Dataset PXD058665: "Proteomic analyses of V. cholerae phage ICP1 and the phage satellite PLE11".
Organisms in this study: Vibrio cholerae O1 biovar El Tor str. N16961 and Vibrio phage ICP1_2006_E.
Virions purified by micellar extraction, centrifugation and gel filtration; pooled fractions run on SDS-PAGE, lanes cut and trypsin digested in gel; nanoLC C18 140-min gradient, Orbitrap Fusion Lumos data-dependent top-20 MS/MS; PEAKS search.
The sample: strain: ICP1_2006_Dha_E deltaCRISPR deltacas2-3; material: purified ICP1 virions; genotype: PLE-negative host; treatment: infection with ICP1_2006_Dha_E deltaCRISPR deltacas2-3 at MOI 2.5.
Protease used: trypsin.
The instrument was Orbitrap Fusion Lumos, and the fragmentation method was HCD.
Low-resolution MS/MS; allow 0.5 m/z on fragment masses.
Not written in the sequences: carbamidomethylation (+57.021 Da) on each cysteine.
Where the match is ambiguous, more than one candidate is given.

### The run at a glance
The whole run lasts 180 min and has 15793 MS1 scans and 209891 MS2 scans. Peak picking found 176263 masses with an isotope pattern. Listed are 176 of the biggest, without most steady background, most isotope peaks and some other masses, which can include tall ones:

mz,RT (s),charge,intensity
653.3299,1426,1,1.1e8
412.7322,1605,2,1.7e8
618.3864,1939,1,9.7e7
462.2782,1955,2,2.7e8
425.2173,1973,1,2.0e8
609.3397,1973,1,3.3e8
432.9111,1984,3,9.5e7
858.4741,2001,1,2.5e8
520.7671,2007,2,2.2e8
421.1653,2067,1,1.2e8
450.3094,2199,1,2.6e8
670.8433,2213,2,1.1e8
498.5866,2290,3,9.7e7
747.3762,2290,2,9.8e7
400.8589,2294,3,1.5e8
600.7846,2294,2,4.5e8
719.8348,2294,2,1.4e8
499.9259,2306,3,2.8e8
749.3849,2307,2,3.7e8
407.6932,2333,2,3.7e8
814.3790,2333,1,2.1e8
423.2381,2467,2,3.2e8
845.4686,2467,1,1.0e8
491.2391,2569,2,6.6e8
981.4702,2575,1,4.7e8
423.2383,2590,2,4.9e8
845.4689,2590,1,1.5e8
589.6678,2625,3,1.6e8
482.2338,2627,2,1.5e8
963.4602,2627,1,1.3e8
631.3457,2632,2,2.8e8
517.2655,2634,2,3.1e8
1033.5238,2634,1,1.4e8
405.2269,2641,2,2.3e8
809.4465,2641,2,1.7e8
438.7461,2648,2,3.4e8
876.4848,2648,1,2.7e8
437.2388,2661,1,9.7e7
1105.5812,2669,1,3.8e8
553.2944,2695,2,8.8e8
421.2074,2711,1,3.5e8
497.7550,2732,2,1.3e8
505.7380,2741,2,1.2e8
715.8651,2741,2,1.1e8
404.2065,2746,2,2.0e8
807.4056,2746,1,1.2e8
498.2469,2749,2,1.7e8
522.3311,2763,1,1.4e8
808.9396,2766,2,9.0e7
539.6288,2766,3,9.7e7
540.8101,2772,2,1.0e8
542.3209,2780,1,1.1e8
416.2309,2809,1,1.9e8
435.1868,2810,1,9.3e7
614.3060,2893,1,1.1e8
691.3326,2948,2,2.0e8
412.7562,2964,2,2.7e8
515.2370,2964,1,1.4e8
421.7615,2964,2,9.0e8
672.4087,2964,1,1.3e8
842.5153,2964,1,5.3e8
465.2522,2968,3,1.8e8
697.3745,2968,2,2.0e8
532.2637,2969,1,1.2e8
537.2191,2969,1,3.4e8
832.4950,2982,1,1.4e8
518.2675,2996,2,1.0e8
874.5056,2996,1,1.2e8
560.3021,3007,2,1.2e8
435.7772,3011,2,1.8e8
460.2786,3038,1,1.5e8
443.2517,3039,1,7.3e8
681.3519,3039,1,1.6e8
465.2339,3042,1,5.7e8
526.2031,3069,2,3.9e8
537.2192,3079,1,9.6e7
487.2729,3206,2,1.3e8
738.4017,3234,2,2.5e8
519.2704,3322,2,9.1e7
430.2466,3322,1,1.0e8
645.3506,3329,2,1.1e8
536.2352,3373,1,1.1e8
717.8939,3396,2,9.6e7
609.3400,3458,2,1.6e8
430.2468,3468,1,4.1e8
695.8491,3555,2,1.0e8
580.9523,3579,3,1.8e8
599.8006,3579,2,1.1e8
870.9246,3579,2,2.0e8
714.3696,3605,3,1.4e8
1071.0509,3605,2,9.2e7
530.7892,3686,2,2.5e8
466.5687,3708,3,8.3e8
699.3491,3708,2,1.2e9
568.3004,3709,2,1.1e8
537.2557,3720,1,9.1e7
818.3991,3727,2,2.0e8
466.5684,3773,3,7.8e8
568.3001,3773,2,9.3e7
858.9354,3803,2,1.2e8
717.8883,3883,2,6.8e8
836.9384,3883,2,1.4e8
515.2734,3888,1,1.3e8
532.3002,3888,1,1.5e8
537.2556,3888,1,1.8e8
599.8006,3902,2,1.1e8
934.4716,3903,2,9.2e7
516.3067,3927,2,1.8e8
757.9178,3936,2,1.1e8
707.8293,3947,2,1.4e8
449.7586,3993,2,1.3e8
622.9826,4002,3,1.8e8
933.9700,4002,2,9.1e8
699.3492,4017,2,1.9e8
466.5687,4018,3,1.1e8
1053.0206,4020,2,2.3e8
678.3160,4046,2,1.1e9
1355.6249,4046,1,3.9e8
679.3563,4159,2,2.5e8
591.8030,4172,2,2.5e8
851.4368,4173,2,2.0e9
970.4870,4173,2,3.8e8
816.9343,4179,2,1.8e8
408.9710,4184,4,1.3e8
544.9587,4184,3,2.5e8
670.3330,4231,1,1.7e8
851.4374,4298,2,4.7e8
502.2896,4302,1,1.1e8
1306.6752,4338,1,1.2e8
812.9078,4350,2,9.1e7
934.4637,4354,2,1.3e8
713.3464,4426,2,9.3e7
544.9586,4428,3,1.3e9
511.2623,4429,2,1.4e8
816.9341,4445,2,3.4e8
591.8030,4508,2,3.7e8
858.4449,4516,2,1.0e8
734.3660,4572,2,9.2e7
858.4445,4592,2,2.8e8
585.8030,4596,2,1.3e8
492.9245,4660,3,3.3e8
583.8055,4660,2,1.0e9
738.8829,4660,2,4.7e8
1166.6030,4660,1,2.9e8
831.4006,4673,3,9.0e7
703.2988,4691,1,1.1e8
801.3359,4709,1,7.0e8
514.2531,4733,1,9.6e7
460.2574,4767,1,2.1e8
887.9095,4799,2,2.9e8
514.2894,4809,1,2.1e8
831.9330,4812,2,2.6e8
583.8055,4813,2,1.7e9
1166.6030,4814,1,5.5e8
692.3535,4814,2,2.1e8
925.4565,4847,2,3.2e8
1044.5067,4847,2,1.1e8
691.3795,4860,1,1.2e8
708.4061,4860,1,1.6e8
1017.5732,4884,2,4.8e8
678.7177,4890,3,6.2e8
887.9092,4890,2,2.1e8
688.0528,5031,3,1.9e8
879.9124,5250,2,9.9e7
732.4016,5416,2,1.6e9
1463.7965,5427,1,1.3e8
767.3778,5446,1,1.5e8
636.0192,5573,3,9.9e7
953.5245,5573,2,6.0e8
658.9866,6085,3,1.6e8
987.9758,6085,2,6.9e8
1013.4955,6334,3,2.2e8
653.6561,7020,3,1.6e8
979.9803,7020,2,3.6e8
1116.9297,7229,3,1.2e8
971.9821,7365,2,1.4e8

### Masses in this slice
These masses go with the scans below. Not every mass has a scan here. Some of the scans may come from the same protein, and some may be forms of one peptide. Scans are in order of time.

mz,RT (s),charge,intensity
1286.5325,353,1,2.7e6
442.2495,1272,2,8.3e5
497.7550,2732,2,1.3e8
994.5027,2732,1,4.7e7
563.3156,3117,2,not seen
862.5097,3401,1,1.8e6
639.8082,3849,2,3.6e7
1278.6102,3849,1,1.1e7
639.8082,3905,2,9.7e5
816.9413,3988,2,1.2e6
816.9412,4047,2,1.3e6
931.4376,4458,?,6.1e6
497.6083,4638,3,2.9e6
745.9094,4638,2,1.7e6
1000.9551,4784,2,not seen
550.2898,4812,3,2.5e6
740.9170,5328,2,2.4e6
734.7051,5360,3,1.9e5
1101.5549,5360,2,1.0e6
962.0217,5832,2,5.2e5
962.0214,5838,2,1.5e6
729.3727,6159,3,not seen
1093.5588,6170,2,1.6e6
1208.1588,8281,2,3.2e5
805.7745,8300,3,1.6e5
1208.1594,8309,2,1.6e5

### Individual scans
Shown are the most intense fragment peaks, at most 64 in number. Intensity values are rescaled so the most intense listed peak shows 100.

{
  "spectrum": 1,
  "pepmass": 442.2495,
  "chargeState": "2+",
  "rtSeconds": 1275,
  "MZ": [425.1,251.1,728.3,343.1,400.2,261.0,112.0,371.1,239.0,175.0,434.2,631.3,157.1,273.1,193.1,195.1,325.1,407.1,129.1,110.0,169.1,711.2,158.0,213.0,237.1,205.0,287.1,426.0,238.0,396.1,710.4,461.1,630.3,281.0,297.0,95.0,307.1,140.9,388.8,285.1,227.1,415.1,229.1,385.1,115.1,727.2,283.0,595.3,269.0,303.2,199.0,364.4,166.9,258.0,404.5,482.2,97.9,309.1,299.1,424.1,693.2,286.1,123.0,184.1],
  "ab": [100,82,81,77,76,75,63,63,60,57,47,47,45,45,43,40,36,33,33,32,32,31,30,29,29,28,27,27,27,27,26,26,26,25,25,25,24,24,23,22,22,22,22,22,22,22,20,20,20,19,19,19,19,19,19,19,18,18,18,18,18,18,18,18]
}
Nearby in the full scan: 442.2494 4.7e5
Candidates:
#1 RPAVGNNR, 99%
Annotated peaks: a1 (129.1), y1-H2O (157.1), y1 (175.0), b2-NH3 (237.1), b3 (325.1), y7++ (364.4), b4 (424.1), b6 (595.3), y6 (630.3), y7 (727.2)

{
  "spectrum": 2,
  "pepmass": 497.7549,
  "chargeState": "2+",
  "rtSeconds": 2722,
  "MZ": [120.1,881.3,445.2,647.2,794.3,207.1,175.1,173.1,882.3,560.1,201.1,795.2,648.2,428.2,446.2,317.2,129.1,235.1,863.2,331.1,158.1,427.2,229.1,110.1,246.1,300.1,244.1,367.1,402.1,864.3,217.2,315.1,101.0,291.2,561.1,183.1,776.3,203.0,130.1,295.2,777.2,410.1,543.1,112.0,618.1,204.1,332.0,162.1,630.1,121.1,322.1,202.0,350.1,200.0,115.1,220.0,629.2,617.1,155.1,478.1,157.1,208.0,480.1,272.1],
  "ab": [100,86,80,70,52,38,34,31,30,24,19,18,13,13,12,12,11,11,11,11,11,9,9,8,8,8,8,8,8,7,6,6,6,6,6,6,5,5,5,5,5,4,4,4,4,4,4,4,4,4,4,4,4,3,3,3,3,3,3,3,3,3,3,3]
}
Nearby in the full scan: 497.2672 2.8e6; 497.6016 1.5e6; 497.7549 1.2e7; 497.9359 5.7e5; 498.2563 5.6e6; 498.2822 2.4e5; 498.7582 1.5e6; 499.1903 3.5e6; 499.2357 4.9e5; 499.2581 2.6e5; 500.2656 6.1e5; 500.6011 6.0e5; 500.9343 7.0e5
Candidates:
#1 ISFSDQAAR, 99%
Annotated peaks: Imm-F (120.1), y1-H2O (157.1), y1-NH3 (158.1), a2 (173.1), y1 (175.1), b2-H2O (183.1), b2 (201.1), y2-NH3 (229.1), y2 (246.1), y3-NH3 (300.1), y3 (317.2), y4-H2O (427.2), y4-NH3 (428.2), y4 (445.2), y4 isotope (446.2), y5-NH3 (543.1), y5 (560.1), y5 isotope (561.1), y6-H2O (629.2), y6-NH3 (630.1), y6 (647.2), y6 isotope (648.2), y7-H2O (776.3), y7 (794.3), y7 isotope (795.2), y8-H2O (863.2), y8 (881.3), y8 isotope (882.3)

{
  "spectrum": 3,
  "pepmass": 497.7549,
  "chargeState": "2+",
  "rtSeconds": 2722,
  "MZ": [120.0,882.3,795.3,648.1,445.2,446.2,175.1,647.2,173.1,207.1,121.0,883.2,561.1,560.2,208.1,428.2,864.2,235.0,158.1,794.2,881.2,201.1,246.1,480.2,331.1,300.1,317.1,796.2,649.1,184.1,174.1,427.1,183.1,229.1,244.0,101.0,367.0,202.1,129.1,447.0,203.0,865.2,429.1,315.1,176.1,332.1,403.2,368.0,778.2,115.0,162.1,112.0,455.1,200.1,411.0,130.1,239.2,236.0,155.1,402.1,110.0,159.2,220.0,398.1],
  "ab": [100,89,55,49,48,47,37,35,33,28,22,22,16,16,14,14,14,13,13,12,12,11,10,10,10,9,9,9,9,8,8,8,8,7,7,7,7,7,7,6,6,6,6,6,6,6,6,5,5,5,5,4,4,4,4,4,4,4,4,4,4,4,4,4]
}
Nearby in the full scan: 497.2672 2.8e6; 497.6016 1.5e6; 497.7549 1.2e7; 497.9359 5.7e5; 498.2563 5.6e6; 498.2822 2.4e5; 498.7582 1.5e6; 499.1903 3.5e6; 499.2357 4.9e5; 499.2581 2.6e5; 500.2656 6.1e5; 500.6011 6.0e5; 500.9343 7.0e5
Same precursor as scan 2 and at about the same time. Recurring here: that scan's y1, y2, y3, y4, y5, y6, y7 and y8.
Candidates:
#1 ISFSDQAAR, 99%
Annotated peaks: Imm-F (120.0), y1-NH3 (158.1), a2 (173.1), y1 (175.1), b2-H2O (183.1), b2-NH3 (184.1), b2 (201.1), y2-NH3 (229.1), y2 (246.1), y3-NH3 (300.1), y3 (317.1), y4-NH3 (428.2), y4-NH3 isotope (429.1), y4 (445.2), y5 (560.2), y6 (647.2), y7 (794.2), y8-NH3 (864.2), y8-NH3 isotope (865.2), y8 (881.2)

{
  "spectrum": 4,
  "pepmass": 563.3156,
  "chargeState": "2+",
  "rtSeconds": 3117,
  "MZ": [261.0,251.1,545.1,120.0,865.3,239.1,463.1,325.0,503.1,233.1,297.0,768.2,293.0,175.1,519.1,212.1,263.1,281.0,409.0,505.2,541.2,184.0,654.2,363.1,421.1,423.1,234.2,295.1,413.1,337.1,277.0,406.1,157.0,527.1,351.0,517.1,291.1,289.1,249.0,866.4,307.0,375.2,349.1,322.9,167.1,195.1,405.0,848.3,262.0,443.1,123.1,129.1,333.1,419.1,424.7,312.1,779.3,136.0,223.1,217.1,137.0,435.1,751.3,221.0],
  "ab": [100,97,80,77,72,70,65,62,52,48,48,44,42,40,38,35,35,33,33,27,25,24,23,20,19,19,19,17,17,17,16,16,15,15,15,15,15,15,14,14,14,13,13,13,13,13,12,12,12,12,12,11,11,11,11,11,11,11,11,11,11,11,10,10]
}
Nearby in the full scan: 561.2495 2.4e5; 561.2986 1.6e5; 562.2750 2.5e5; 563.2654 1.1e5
Candidates:
#1 FLPNLQTHR, 98%
Annotated peaks: y1-H2O (157.0), y1 (175.1), a2 (233.1), b2 (261.0), y2-NH3 (295.1), y2 (312.1), y3 (413.1), y4 (541.2), y5 (654.2), y6-NH3 (751.3), y6 (768.2), y7 (865.3), y7 isotope (866.4)

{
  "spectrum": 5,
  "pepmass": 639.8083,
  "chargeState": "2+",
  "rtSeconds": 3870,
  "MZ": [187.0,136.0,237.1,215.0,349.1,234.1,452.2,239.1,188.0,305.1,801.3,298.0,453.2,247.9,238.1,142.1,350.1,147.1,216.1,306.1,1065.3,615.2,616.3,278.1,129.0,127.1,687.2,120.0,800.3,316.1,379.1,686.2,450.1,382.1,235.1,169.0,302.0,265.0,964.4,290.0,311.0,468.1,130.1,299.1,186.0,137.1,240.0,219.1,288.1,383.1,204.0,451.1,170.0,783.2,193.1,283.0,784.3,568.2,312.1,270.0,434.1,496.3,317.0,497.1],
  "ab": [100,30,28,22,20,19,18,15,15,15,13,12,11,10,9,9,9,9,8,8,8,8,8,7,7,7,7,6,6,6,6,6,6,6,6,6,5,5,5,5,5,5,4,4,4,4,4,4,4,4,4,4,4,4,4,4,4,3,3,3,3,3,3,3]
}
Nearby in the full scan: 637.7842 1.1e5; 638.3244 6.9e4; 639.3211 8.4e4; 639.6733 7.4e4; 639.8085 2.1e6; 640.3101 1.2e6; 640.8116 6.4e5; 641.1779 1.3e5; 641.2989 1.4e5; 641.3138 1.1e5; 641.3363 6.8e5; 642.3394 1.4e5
Candidates:
#1 DVTYNAYFASK, 99%
Annotated peaks: Imm-F (120.0), y1-H2O (129.0), Imm-Y (136.0), y1 (147.1), a2 (187.0), b2 (215.0), y2 (234.1), b3-H2O (298.0), y3 (305.1), b3 (316.1), y4-H2O (434.1), y4 (452.2), y5 (615.2), y6 (686.2), y7 (800.3)

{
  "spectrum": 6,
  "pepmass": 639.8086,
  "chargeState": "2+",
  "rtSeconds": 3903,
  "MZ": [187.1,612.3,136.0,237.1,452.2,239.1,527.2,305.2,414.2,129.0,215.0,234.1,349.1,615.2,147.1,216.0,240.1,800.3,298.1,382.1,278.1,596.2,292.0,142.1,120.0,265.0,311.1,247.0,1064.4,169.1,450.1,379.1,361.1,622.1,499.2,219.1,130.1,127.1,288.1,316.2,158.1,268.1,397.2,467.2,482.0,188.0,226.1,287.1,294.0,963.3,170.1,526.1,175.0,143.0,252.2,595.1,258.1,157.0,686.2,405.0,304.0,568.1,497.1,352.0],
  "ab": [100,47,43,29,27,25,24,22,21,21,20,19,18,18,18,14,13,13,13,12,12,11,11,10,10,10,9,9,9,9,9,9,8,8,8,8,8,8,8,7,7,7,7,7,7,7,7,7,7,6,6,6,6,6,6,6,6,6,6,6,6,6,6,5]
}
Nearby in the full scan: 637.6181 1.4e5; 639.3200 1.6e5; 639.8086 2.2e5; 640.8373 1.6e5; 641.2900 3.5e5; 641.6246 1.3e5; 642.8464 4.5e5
The same precursor as scan 5. The peaks in common include that scan's b3, y1, y2, y3, y4, y5, y6 and y7.
Candidates:
#1 DVTYNAYFASK, 99%
Annotated peaks: Imm-F (120.0), y1-H2O (129.0), Imm-Y (136.0), y1 (147.1), a2 (187.1), b2 (215.0), y2 (234.1), y3-H2O (287.1), b3-H2O (298.1), y3 (305.2), b3 (316.2), y4 (452.2), y5 (615.2), y6 (686.2), y7 (800.3), y8 (963.3), y9 (1064.4)

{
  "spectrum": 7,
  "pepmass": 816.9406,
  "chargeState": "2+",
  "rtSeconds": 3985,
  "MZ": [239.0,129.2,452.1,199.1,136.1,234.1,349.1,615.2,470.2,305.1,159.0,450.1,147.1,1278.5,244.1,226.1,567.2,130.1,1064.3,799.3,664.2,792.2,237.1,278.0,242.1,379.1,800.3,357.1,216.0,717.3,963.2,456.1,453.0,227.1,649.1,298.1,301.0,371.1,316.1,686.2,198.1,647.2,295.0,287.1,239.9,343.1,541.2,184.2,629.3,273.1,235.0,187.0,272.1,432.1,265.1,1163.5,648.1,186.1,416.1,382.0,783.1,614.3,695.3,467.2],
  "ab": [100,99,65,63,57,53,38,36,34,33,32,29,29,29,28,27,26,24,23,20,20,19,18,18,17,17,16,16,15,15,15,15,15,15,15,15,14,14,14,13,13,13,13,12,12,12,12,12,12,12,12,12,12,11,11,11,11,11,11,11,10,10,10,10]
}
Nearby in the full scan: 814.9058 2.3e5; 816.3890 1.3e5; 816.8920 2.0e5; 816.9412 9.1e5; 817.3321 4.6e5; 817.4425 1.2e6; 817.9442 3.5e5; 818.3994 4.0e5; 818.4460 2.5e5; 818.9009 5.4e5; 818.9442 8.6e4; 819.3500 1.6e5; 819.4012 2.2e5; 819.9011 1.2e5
Against scan 6, this peptide measures about 354.26 Da heavier. Recurring here: scan 6's y2, y3, y4, y5, y6, y7, y8 and y9.
Candidates:
#1 ILKDVTYNAYFASK, 99%
Annotated peaks: Imm-Y (136.1), y1 (147.1), a2 (199.1), y2-H2O (216.0), b2 (227.1), y2 (234.1), y3-H2O (287.1), y3 (305.1), y4 (452.1), y4 isotope (453.0), b4 (470.2), a5 (541.2), y5 (615.2), y6 (686.2), y7 (800.3), y8 (963.2), y9 (1064.3), y10 (1163.5), y11 (1278.5)

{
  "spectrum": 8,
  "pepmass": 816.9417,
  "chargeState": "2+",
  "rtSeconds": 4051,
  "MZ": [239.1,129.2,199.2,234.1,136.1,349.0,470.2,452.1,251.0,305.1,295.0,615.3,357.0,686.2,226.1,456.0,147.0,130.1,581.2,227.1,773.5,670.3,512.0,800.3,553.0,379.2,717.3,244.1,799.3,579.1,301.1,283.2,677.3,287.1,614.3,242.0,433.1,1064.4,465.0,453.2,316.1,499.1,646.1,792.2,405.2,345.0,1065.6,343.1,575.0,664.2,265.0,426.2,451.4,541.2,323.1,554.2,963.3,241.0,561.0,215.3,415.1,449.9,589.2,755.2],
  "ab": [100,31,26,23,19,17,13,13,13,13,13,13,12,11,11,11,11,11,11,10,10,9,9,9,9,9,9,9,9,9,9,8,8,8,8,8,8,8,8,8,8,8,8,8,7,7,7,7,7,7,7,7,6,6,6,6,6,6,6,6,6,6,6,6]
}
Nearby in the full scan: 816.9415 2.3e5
The same precursor as scan 7. Recurring here: that scan's y2, y3, y4, y5, y6, y7, y8 and y9.
Candidates:
#1 ILKDVTYNAYFASK, 99%
Annotated peaks: y1-H2O (129.2), Imm-Y (136.1), y1 (147.0), a2 (199.2), b2 (227.1), y2 (234.1), y3-H2O (287.1), y3 (305.1), y4 (452.1), b4 (470.2), a5 (541.2), y5 (615.3), b6 (670.3), y6 (686.2), y7 (800.3), y8 (963.3), y9 (1064.4)

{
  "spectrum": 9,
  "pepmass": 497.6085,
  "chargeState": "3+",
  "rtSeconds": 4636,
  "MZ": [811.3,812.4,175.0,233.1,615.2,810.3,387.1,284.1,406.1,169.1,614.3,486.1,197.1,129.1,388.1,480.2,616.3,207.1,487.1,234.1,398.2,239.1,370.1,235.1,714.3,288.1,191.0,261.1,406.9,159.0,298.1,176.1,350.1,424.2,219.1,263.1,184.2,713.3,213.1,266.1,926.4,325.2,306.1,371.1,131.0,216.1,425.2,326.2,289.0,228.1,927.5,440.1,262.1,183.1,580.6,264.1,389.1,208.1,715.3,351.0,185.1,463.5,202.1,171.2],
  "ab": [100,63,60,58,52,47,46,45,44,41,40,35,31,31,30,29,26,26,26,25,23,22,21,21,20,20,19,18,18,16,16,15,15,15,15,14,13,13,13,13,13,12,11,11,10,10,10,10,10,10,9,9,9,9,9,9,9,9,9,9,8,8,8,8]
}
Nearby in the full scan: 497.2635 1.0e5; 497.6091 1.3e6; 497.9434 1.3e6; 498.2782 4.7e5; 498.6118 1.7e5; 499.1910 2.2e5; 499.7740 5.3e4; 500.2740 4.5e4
Candidates:
#1 LFASFDPVKVPDR, 99%
Annotated peaks: y1 (175.0), a2 (233.1), b2 (261.1), y3-NH3 (370.1), y3 (387.1), y7++ (406.1), y8++ (463.5), y4 (486.1), y5 (614.3), y6 (713.3), y7 (810.3)

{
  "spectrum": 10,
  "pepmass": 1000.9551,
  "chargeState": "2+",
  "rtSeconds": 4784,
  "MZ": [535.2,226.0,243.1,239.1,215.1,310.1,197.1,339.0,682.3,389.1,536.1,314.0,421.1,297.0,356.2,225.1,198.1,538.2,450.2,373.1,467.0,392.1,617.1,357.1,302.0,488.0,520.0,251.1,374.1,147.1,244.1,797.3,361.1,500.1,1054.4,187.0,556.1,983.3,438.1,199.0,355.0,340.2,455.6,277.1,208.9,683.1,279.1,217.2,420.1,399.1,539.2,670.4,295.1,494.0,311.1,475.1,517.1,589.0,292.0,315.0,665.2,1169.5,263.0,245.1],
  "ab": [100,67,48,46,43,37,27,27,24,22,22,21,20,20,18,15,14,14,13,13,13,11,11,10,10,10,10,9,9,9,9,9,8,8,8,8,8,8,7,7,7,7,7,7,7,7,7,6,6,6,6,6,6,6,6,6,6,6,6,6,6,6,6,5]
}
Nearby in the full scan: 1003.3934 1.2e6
Candidates:
#1 EINQAFEDAGEDFPQYK, 99%
Annotated peaks: y1 (147.1), a2 (215.1), b2-H2O (225.1), b2 (243.1), y2 (310.1), b3-H2O (339.0), b3 (357.1), y3-H2O (420.1), y3-NH3 (421.1), y3 (438.1), y4 (535.2), y4 isotope (536.1), b5-H2O (538.2), b5 (556.1), y5-NH3 (665.2), y5 (682.3), y5 isotope (683.1), y6 (797.3), y8 (983.3), y9 (1054.4), y10 (1169.5)

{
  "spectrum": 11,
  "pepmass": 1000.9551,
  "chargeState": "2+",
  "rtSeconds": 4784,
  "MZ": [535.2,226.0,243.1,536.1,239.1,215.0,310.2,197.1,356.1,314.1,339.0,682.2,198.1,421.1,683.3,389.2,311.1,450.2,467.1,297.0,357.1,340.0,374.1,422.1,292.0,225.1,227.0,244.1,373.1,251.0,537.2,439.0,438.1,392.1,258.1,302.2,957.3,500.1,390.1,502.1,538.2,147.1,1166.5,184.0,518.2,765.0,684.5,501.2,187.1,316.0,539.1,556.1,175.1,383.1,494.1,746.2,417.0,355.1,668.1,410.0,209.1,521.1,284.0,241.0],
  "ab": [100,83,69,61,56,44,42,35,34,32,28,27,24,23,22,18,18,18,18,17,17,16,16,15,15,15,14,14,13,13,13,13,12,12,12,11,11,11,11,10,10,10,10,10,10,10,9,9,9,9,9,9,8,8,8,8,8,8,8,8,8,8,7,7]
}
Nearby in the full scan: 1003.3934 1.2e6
The same precursor as scan 10 and at about the same time. The peaks in common include that scan's b2, b3, b5, y1, y2, y3, y4 and y5.
Candidates:
#1 EINQAFEDAGEDFPQYK, 99%
Annotated peaks: y1 (147.1), a2 (215.0), b2-H2O (225.1), b2 (243.1), y2-H2O (292.0), y2 (310.2), b3-H2O (339.0), b3 (357.1), y3 (438.1), b4-H2O (467.1), y4-NH3 (518.2), y4 (535.2), b5 (556.1), y5 (682.2)

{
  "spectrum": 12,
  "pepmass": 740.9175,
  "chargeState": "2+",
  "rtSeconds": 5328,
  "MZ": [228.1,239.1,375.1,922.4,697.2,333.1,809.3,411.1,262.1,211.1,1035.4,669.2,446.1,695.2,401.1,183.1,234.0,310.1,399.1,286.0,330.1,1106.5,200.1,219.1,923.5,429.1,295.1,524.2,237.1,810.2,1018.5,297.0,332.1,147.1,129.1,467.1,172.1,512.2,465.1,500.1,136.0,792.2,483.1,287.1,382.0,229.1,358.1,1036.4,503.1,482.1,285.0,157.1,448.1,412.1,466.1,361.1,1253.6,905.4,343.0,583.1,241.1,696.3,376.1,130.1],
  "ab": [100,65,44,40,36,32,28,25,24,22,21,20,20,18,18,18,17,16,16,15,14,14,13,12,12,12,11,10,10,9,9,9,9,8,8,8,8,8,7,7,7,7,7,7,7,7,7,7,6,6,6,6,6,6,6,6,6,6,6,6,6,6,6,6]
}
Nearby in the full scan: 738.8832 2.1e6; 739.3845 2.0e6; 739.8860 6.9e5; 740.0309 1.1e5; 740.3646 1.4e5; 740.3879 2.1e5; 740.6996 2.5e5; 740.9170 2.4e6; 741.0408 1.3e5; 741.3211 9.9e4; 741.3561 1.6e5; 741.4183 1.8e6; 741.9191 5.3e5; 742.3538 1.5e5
Candidates:
#1 INFAIINGNLTYK, 99%
Annotated peaks: y1-H2O (129.1), Imm-Y (136.0), y1 (147.1), a2 (200.1), b2-NH3 (211.1), b2 (228.1), y2 (310.1), b3-NH3 (358.1), b3 (375.1), b3 isotope (376.1), y3 (411.1), y3 isotope (412.1), b4-NH3 (429.1), b4 (446.1), y4 (524.2), y6 (695.2), y6 isotope (696.3), y7-NH3 (792.2), y7 (809.3), y7 isotope (810.2), y8-NH3 (905.4), y8 (922.4), y8 isotope (923.5), y9-NH3 (1018.5), y9 (1035.4), y9 isotope (1036.4), y10 (1106.5), y11 (1253.6)

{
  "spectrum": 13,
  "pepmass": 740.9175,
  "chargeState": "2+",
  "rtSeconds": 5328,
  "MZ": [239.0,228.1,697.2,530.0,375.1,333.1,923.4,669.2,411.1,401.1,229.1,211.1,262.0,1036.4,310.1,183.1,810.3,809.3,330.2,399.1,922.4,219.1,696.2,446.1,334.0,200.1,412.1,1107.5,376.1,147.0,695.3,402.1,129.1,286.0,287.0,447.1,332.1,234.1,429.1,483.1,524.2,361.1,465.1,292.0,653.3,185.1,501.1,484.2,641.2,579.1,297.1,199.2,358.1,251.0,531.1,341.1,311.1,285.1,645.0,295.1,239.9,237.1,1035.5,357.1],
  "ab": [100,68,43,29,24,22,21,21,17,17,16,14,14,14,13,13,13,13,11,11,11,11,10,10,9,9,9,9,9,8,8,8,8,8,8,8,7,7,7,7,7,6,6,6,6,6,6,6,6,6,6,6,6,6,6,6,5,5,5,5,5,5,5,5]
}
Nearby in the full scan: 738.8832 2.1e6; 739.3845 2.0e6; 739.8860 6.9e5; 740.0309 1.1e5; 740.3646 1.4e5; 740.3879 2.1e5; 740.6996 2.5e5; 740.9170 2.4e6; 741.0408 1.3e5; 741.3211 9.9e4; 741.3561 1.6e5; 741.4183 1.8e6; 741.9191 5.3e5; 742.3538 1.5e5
The same precursor as scan 12 and at about the same time. The peaks in common include that scan's y1, y2, y3, y4, y6, y7, y8 and y9.
Candidates:
#1 INFAIINGNLTYK, 99%
Annotated peaks: y1-H2O (129.1), y1 (147.0), a2 (200.1), b2-NH3 (211.1), b2 (228.1), y2 (310.1), b3-H2O (357.1), b3-NH3 (358.1), b3 (375.1), b3 isotope (376.1), y3 (411.1), b4-NH3 (429.1), b4 (446.1), y4 (524.2), y6 (695.3), y7 (809.3), y8 (922.4), y9 (1035.5)

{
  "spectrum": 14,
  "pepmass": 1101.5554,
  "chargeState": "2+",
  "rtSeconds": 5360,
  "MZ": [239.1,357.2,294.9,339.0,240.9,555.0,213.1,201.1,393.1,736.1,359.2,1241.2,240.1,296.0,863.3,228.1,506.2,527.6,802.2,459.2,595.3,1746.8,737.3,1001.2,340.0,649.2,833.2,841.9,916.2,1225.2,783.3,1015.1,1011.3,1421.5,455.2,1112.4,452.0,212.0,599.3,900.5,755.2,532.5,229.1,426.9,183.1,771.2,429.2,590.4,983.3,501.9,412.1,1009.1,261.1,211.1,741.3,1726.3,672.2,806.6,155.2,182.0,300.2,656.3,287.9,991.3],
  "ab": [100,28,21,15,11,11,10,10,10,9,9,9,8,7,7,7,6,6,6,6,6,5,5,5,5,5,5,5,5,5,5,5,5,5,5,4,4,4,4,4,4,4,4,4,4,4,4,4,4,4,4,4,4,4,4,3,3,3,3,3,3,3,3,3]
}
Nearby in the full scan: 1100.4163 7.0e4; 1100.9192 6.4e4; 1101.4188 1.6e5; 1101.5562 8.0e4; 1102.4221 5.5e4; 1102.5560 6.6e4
Candidates:
#1 EVQVPDIGGDEVEVTEIM(+15.99)VK, 90%
Annotated peaks: a2 (201.1), b2-H2O (211.1), y2-H2O (228.1), b3-H2O (339.0), b3 (357.2), y3 (393.1), y4 (506.2), y6 (736.1), y6 isotope (737.3), y13 (1421.5), y16 (1746.8)

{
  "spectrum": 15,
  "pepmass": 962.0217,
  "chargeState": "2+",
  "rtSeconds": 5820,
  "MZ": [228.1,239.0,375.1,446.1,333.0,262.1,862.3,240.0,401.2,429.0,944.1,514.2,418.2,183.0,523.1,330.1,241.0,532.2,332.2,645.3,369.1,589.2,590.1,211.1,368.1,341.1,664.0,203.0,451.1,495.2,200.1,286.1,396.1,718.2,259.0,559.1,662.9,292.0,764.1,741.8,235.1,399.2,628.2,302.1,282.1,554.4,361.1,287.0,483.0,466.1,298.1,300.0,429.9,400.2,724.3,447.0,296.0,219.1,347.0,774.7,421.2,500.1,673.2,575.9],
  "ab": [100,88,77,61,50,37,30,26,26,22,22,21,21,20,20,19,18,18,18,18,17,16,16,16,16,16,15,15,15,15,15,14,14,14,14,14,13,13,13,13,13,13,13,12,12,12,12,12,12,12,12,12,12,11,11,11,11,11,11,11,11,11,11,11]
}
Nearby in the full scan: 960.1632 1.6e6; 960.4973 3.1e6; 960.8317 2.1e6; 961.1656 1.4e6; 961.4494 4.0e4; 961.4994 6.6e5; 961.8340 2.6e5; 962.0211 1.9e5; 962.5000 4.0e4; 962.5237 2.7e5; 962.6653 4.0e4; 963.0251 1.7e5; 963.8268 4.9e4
Relative to scan 12, this peptide measures about 442.21 Da heavier. Recurring here: scan 12's b2, b3 and b4. Shifted by that mass: that scan's y1 to 589.2 (y5 here).
Candidates:
#1 INFAIINGNLTYKEELA, 90%
Annotated peaks: a2 (200.1), y2 (203.0), b2-NH3 (211.1), b2 (228.1), y3 (332.2), b3 (375.1), a4 (418.2), b4-NH3 (429.0), b4 (446.1), b4 isotope (447.0), y5 (589.2)

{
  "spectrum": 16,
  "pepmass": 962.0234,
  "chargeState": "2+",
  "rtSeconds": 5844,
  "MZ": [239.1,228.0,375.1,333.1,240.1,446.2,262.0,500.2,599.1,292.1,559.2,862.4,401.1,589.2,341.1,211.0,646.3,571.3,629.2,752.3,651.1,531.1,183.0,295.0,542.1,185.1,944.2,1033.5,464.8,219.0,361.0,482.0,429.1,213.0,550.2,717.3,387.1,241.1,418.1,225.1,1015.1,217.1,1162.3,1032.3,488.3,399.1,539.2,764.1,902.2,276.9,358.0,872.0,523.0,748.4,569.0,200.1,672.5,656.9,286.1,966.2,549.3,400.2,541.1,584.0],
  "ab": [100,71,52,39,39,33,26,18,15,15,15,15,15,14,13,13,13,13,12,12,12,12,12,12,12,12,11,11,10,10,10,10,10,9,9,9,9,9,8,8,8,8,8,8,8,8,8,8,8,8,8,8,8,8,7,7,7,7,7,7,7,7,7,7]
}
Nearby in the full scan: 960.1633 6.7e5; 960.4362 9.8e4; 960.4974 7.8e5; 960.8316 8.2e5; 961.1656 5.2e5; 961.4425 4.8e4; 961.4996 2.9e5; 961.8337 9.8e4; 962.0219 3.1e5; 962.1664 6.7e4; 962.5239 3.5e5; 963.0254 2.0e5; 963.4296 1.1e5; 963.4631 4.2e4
Same precursor as scan 15 and at about the same time. Recurring here: that scan's b2, b3, b4 and y5.
Candidates:
#1 INFAIINGNLTYKEELA, 99%
Annotated peaks: y2-H2O (185.1), a2 (200.1), b2-NH3 (211.0), b2 (228.0), b3-NH3 (358.0), b3 (375.1), a4 (418.1), b4-NH3 (429.1), b4 (446.2), b5 (559.2), y5-H2O (571.3), y5 (589.2), b6 (672.5), y6 (752.3)

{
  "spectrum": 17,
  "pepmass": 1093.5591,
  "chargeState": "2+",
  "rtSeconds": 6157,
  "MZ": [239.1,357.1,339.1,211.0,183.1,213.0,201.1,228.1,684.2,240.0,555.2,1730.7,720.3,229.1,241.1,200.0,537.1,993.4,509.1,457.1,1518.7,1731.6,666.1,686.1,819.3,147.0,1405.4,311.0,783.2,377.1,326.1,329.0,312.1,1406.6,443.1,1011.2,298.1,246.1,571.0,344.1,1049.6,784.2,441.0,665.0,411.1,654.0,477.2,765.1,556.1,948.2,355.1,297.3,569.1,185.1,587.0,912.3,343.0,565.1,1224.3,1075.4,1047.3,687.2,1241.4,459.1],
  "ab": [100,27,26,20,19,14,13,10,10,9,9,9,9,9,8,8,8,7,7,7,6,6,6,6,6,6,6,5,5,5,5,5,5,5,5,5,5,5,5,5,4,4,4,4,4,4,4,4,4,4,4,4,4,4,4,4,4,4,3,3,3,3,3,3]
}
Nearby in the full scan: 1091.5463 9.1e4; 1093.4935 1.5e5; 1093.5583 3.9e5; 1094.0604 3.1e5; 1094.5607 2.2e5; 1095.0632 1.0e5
Against scan 14, the neutral mass is about 15.99 Da lighter. The peaks in common include scan 14's b3. Moved by the same mass: that scan's y3 to 377.1, y6 to 720.3, y16 to 1730.7.
Candidates:
#1 EVQVPDIGGDEVEVTEIMVK, 99%
Annotated peaks: y1 (147.0), a2 (201.1), b2-H2O (211.0), y2-H2O (228.1), y2 (246.1), a3 (329.0), b3-H2O (339.1), b3 (357.1), y3 (377.1), y6 (720.3), y7 (819.3), b10-NH3 (993.4), y14 (1518.7), y16 (1730.7), y16 isotope (1731.6)

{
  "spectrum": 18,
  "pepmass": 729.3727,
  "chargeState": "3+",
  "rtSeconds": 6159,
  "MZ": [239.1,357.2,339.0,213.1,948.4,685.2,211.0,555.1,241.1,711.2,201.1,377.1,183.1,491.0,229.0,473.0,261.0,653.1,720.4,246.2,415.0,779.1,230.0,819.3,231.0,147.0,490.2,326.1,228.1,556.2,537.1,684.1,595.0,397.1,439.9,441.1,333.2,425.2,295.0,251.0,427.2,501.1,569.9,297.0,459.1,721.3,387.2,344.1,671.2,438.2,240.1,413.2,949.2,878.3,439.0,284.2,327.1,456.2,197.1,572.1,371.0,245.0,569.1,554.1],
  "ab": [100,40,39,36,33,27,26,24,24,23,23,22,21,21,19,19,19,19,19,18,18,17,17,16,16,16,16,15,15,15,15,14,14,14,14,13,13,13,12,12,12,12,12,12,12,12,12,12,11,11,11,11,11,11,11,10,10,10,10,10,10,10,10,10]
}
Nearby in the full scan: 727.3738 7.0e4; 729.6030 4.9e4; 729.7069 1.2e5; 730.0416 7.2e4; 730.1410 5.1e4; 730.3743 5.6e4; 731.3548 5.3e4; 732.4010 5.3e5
The same neutral mass as scan 17, at another charge and at about the same time. The peaks in common include scan 17's b3, y1, y2, y3, y6 and y7.
Candidates:
#1 EVQVPDIGGDEVEVTEIMVK, 99%
Annotated peaks: y1 (147.0), a2 (201.1), b2-H2O (211.0), y2 (246.2), b3-H2O (339.0), b3 (357.2), y3 (377.1), b4-H2O (438.2), b4 (456.2), y4 (490.2), y6 (720.4), y7 (819.3), y8 (948.4), y8 isotope (949.2)

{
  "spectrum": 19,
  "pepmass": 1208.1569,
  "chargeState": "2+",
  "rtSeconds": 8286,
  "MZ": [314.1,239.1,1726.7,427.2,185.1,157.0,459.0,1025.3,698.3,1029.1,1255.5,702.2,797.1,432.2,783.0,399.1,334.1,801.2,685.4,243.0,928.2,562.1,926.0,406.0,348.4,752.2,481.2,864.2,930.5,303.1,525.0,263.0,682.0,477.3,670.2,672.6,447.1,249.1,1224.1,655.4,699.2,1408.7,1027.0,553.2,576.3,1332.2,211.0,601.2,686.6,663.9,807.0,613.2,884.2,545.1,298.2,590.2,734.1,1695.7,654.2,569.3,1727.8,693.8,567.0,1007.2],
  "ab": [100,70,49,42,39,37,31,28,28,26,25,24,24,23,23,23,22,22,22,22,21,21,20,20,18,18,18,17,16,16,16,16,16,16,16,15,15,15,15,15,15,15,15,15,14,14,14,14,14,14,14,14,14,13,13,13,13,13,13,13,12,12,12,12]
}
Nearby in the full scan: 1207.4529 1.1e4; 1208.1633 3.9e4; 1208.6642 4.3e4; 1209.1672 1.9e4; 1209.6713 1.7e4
Candidates:
#1 AIEIYVPDIGADEVEVTEILVK, 99%
Annotated peaks: a2 (157.0), b2 (185.1), b3 (314.1), a4 (399.1), b4 (427.2), a5 (562.1), b5 (590.2), y5 (601.2), y12++ (672.6), y6 (702.2), y7 (801.2), y8 (930.5), y11-H2O (1255.5), b16-H2O (1695.7), y16 (1726.7), y16 isotope (1727.8)

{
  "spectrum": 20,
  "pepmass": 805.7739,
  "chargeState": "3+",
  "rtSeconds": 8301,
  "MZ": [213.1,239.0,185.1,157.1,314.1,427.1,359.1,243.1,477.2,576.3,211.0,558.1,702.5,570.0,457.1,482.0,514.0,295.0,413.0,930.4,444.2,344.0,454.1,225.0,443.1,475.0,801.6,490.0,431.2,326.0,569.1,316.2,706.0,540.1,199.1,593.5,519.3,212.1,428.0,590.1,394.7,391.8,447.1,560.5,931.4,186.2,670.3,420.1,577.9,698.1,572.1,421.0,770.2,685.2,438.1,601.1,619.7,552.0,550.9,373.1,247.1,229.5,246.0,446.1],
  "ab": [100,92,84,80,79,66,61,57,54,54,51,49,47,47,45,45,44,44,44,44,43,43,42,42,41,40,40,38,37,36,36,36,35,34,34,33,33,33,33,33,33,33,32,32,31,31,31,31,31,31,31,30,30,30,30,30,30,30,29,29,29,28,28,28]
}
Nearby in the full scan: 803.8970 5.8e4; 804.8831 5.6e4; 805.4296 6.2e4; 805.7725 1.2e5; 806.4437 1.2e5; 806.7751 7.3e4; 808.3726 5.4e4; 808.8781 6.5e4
Same neutral mass as scan 19, at another charge and at about the same time. Shared peaks include scan 19's b2, b3, b4, b5, y5, y6, y7 and y8.
Candidates:
#1 AIEIYVPDIGADEVEVTEILVK, 90%
Annotated peaks: a2 (157.1), b2 (185.1), y2 (246.0), b3 (314.1), y3 (359.1), b4 (427.1), b5 (590.1), y5 (601.1), y6 (702.5), y7 (801.6), y8 (930.4), y8 isotope (931.4)

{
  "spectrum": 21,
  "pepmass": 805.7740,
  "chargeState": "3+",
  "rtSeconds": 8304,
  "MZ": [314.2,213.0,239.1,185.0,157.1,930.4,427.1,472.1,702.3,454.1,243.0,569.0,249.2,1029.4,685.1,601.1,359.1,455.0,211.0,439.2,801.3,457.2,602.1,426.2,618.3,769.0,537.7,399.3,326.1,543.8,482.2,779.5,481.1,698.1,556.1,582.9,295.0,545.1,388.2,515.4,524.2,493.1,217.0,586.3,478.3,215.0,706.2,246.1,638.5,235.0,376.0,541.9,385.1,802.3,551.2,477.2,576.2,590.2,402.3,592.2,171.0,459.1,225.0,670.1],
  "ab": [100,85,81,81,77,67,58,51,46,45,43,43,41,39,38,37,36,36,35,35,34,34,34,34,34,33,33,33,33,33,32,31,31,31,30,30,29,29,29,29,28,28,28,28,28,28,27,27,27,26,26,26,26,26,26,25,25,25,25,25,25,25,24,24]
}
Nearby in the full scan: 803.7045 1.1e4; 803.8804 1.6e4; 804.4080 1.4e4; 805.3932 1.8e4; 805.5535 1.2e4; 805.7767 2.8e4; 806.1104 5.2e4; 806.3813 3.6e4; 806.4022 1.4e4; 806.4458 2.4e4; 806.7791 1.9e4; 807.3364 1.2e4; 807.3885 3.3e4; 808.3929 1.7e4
The same precursor as scan 20 and at about the same time. The peaks in common include scan 20's b4, b5, y2, y3, y5, y6, y7 and y8.
Candidates:
#1 AIEIYVPDIGADEVEVTEILVK, 99%
Annotated peaks: a2 (157.1), b2 (185.0), y2 (246.1), b3 (314.2), y3 (359.1), b4 (427.1), y4-H2O (454.1), y4 (472.1), y9++ (515.4), b5 (590.2), y5 (601.1), y6 (702.3), y7 (801.3), y8 (930.4), y9 (1029.4)

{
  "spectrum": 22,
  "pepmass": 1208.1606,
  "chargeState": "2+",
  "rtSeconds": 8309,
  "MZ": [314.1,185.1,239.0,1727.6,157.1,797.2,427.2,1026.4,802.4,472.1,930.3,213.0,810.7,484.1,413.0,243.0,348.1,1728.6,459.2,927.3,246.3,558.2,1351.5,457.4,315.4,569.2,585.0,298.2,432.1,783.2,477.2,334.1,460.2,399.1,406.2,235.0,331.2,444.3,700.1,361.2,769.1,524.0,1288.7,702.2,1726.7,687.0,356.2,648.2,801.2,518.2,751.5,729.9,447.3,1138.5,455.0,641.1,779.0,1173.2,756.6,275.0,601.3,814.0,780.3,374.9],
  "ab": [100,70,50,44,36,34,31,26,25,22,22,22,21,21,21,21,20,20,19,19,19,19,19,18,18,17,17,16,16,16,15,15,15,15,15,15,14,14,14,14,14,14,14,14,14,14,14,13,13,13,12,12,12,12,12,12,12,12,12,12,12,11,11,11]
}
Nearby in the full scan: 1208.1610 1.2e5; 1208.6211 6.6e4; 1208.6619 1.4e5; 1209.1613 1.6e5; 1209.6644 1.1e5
The same neutral mass as scan 21, in a different charge state and at about the same time. The peaks in common include scan 21's b3, b4, y2, y4, y5, y6, y7 and y8.
Candidates:
#1 AIEIYVPDIGADEVEVTEILVK, 90%
Annotated peaks: a2 (157.1), b2 (185.1), y2 (246.3), b3 (314.1), a4 (399.1), b4 (427.2), y4 (472.1), y5 (601.3), y6 (702.2), y7 (801.2), y8 (930.3), y16 (1726.7)

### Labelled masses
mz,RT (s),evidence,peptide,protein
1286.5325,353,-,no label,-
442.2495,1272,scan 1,RPAVGNNR,rpmB
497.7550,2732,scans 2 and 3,ISFSDQAAR,ORF84
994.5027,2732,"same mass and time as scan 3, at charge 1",ISFSDQAAR,ORF84
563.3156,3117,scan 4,FLPNLQTHR,rpmB
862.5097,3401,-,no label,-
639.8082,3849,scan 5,DVTYNAYFASK,ORF84
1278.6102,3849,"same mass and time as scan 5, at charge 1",DVTYNAYFASK,ORF84
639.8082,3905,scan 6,DVTYNAYFASK,ORF84
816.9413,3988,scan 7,ILKDVTYNAYFASK,ORF84
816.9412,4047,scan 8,ILKDVTYNAYFASK,ORF84
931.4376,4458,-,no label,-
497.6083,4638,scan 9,LFASFDPVKVPDR,ORF84
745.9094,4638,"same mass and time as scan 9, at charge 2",LFASFDPVKVPDR,ORF84
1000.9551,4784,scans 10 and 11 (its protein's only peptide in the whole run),EINQAFEDAGEDFPQYK,ORF62 (rests on one peptide)
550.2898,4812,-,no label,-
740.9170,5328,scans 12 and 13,INFAIINGNLTYK,ORF84
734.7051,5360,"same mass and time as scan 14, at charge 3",EVQVPDIGGDEVEVTEIM(+15.99)VK,Acetyltransferase component of pyruvate dehydrogenase complex (Q9KPF5)
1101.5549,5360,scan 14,EVQVPDIGGDEVEVTEIM(+15.99)VK,Acetyltransferase component of pyruvate dehydrogenase complex (Q9KPF5)
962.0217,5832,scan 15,INFAIINGNLTYKEELA,ORF84
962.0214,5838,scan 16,INFAIINGNLTYKEELA,ORF84
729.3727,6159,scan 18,EVQVPDIGGDEVEVTEIMVK,Acetyltransferase component of pyruvate dehydrogenase complex (Q9KPF5)
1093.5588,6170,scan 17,EVQVPDIGGDEVEVTEIMVK,Acetyltransferase component of pyruvate dehydrogenase complex (Q9KPF5)
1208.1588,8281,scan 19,AIEIYVPDIGADEVEVTEILVK,Acetyltransferase component of pyruvate dehydrogenase complex (Q9KPF5)
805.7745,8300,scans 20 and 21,AIEIYVPDIGADEVEVTEILVK,Acetyltransferase component of pyruvate dehydrogenase complex (Q9KPF5)
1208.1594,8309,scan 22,AIEIYVPDIGADEVEVTEILVK,Acetyltransferase component of pyruvate dehydrogenase complex (Q9KPF5)

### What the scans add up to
- Scans 1 and 4: 2 peptides of Large ribosomal subunit protein bL28 (rpmB, Q9KVC8, Vibrio cholerae). These scans cover residues 11-18 and 29-37 of its 78 residues.
- Scans 2, 3, 5, 6, 7, 8, 9, 12, 13, 15 and 16: 6 peptides of Conserved structural protein (ORF84, F1D1A6, Vibrio phage ICP1). These scans cover residues 411-463 of its 463 residues.
- Scans 14, 17, 18, 19, 20, 21 and 22: 2 peptides of Acetyltransferase component of pyruvate dehydrogenase complex (VC_2413, Q9KPF5, Vibrio cholerae). These scans cover residues 8-29 and 111-130 of its 635 residues.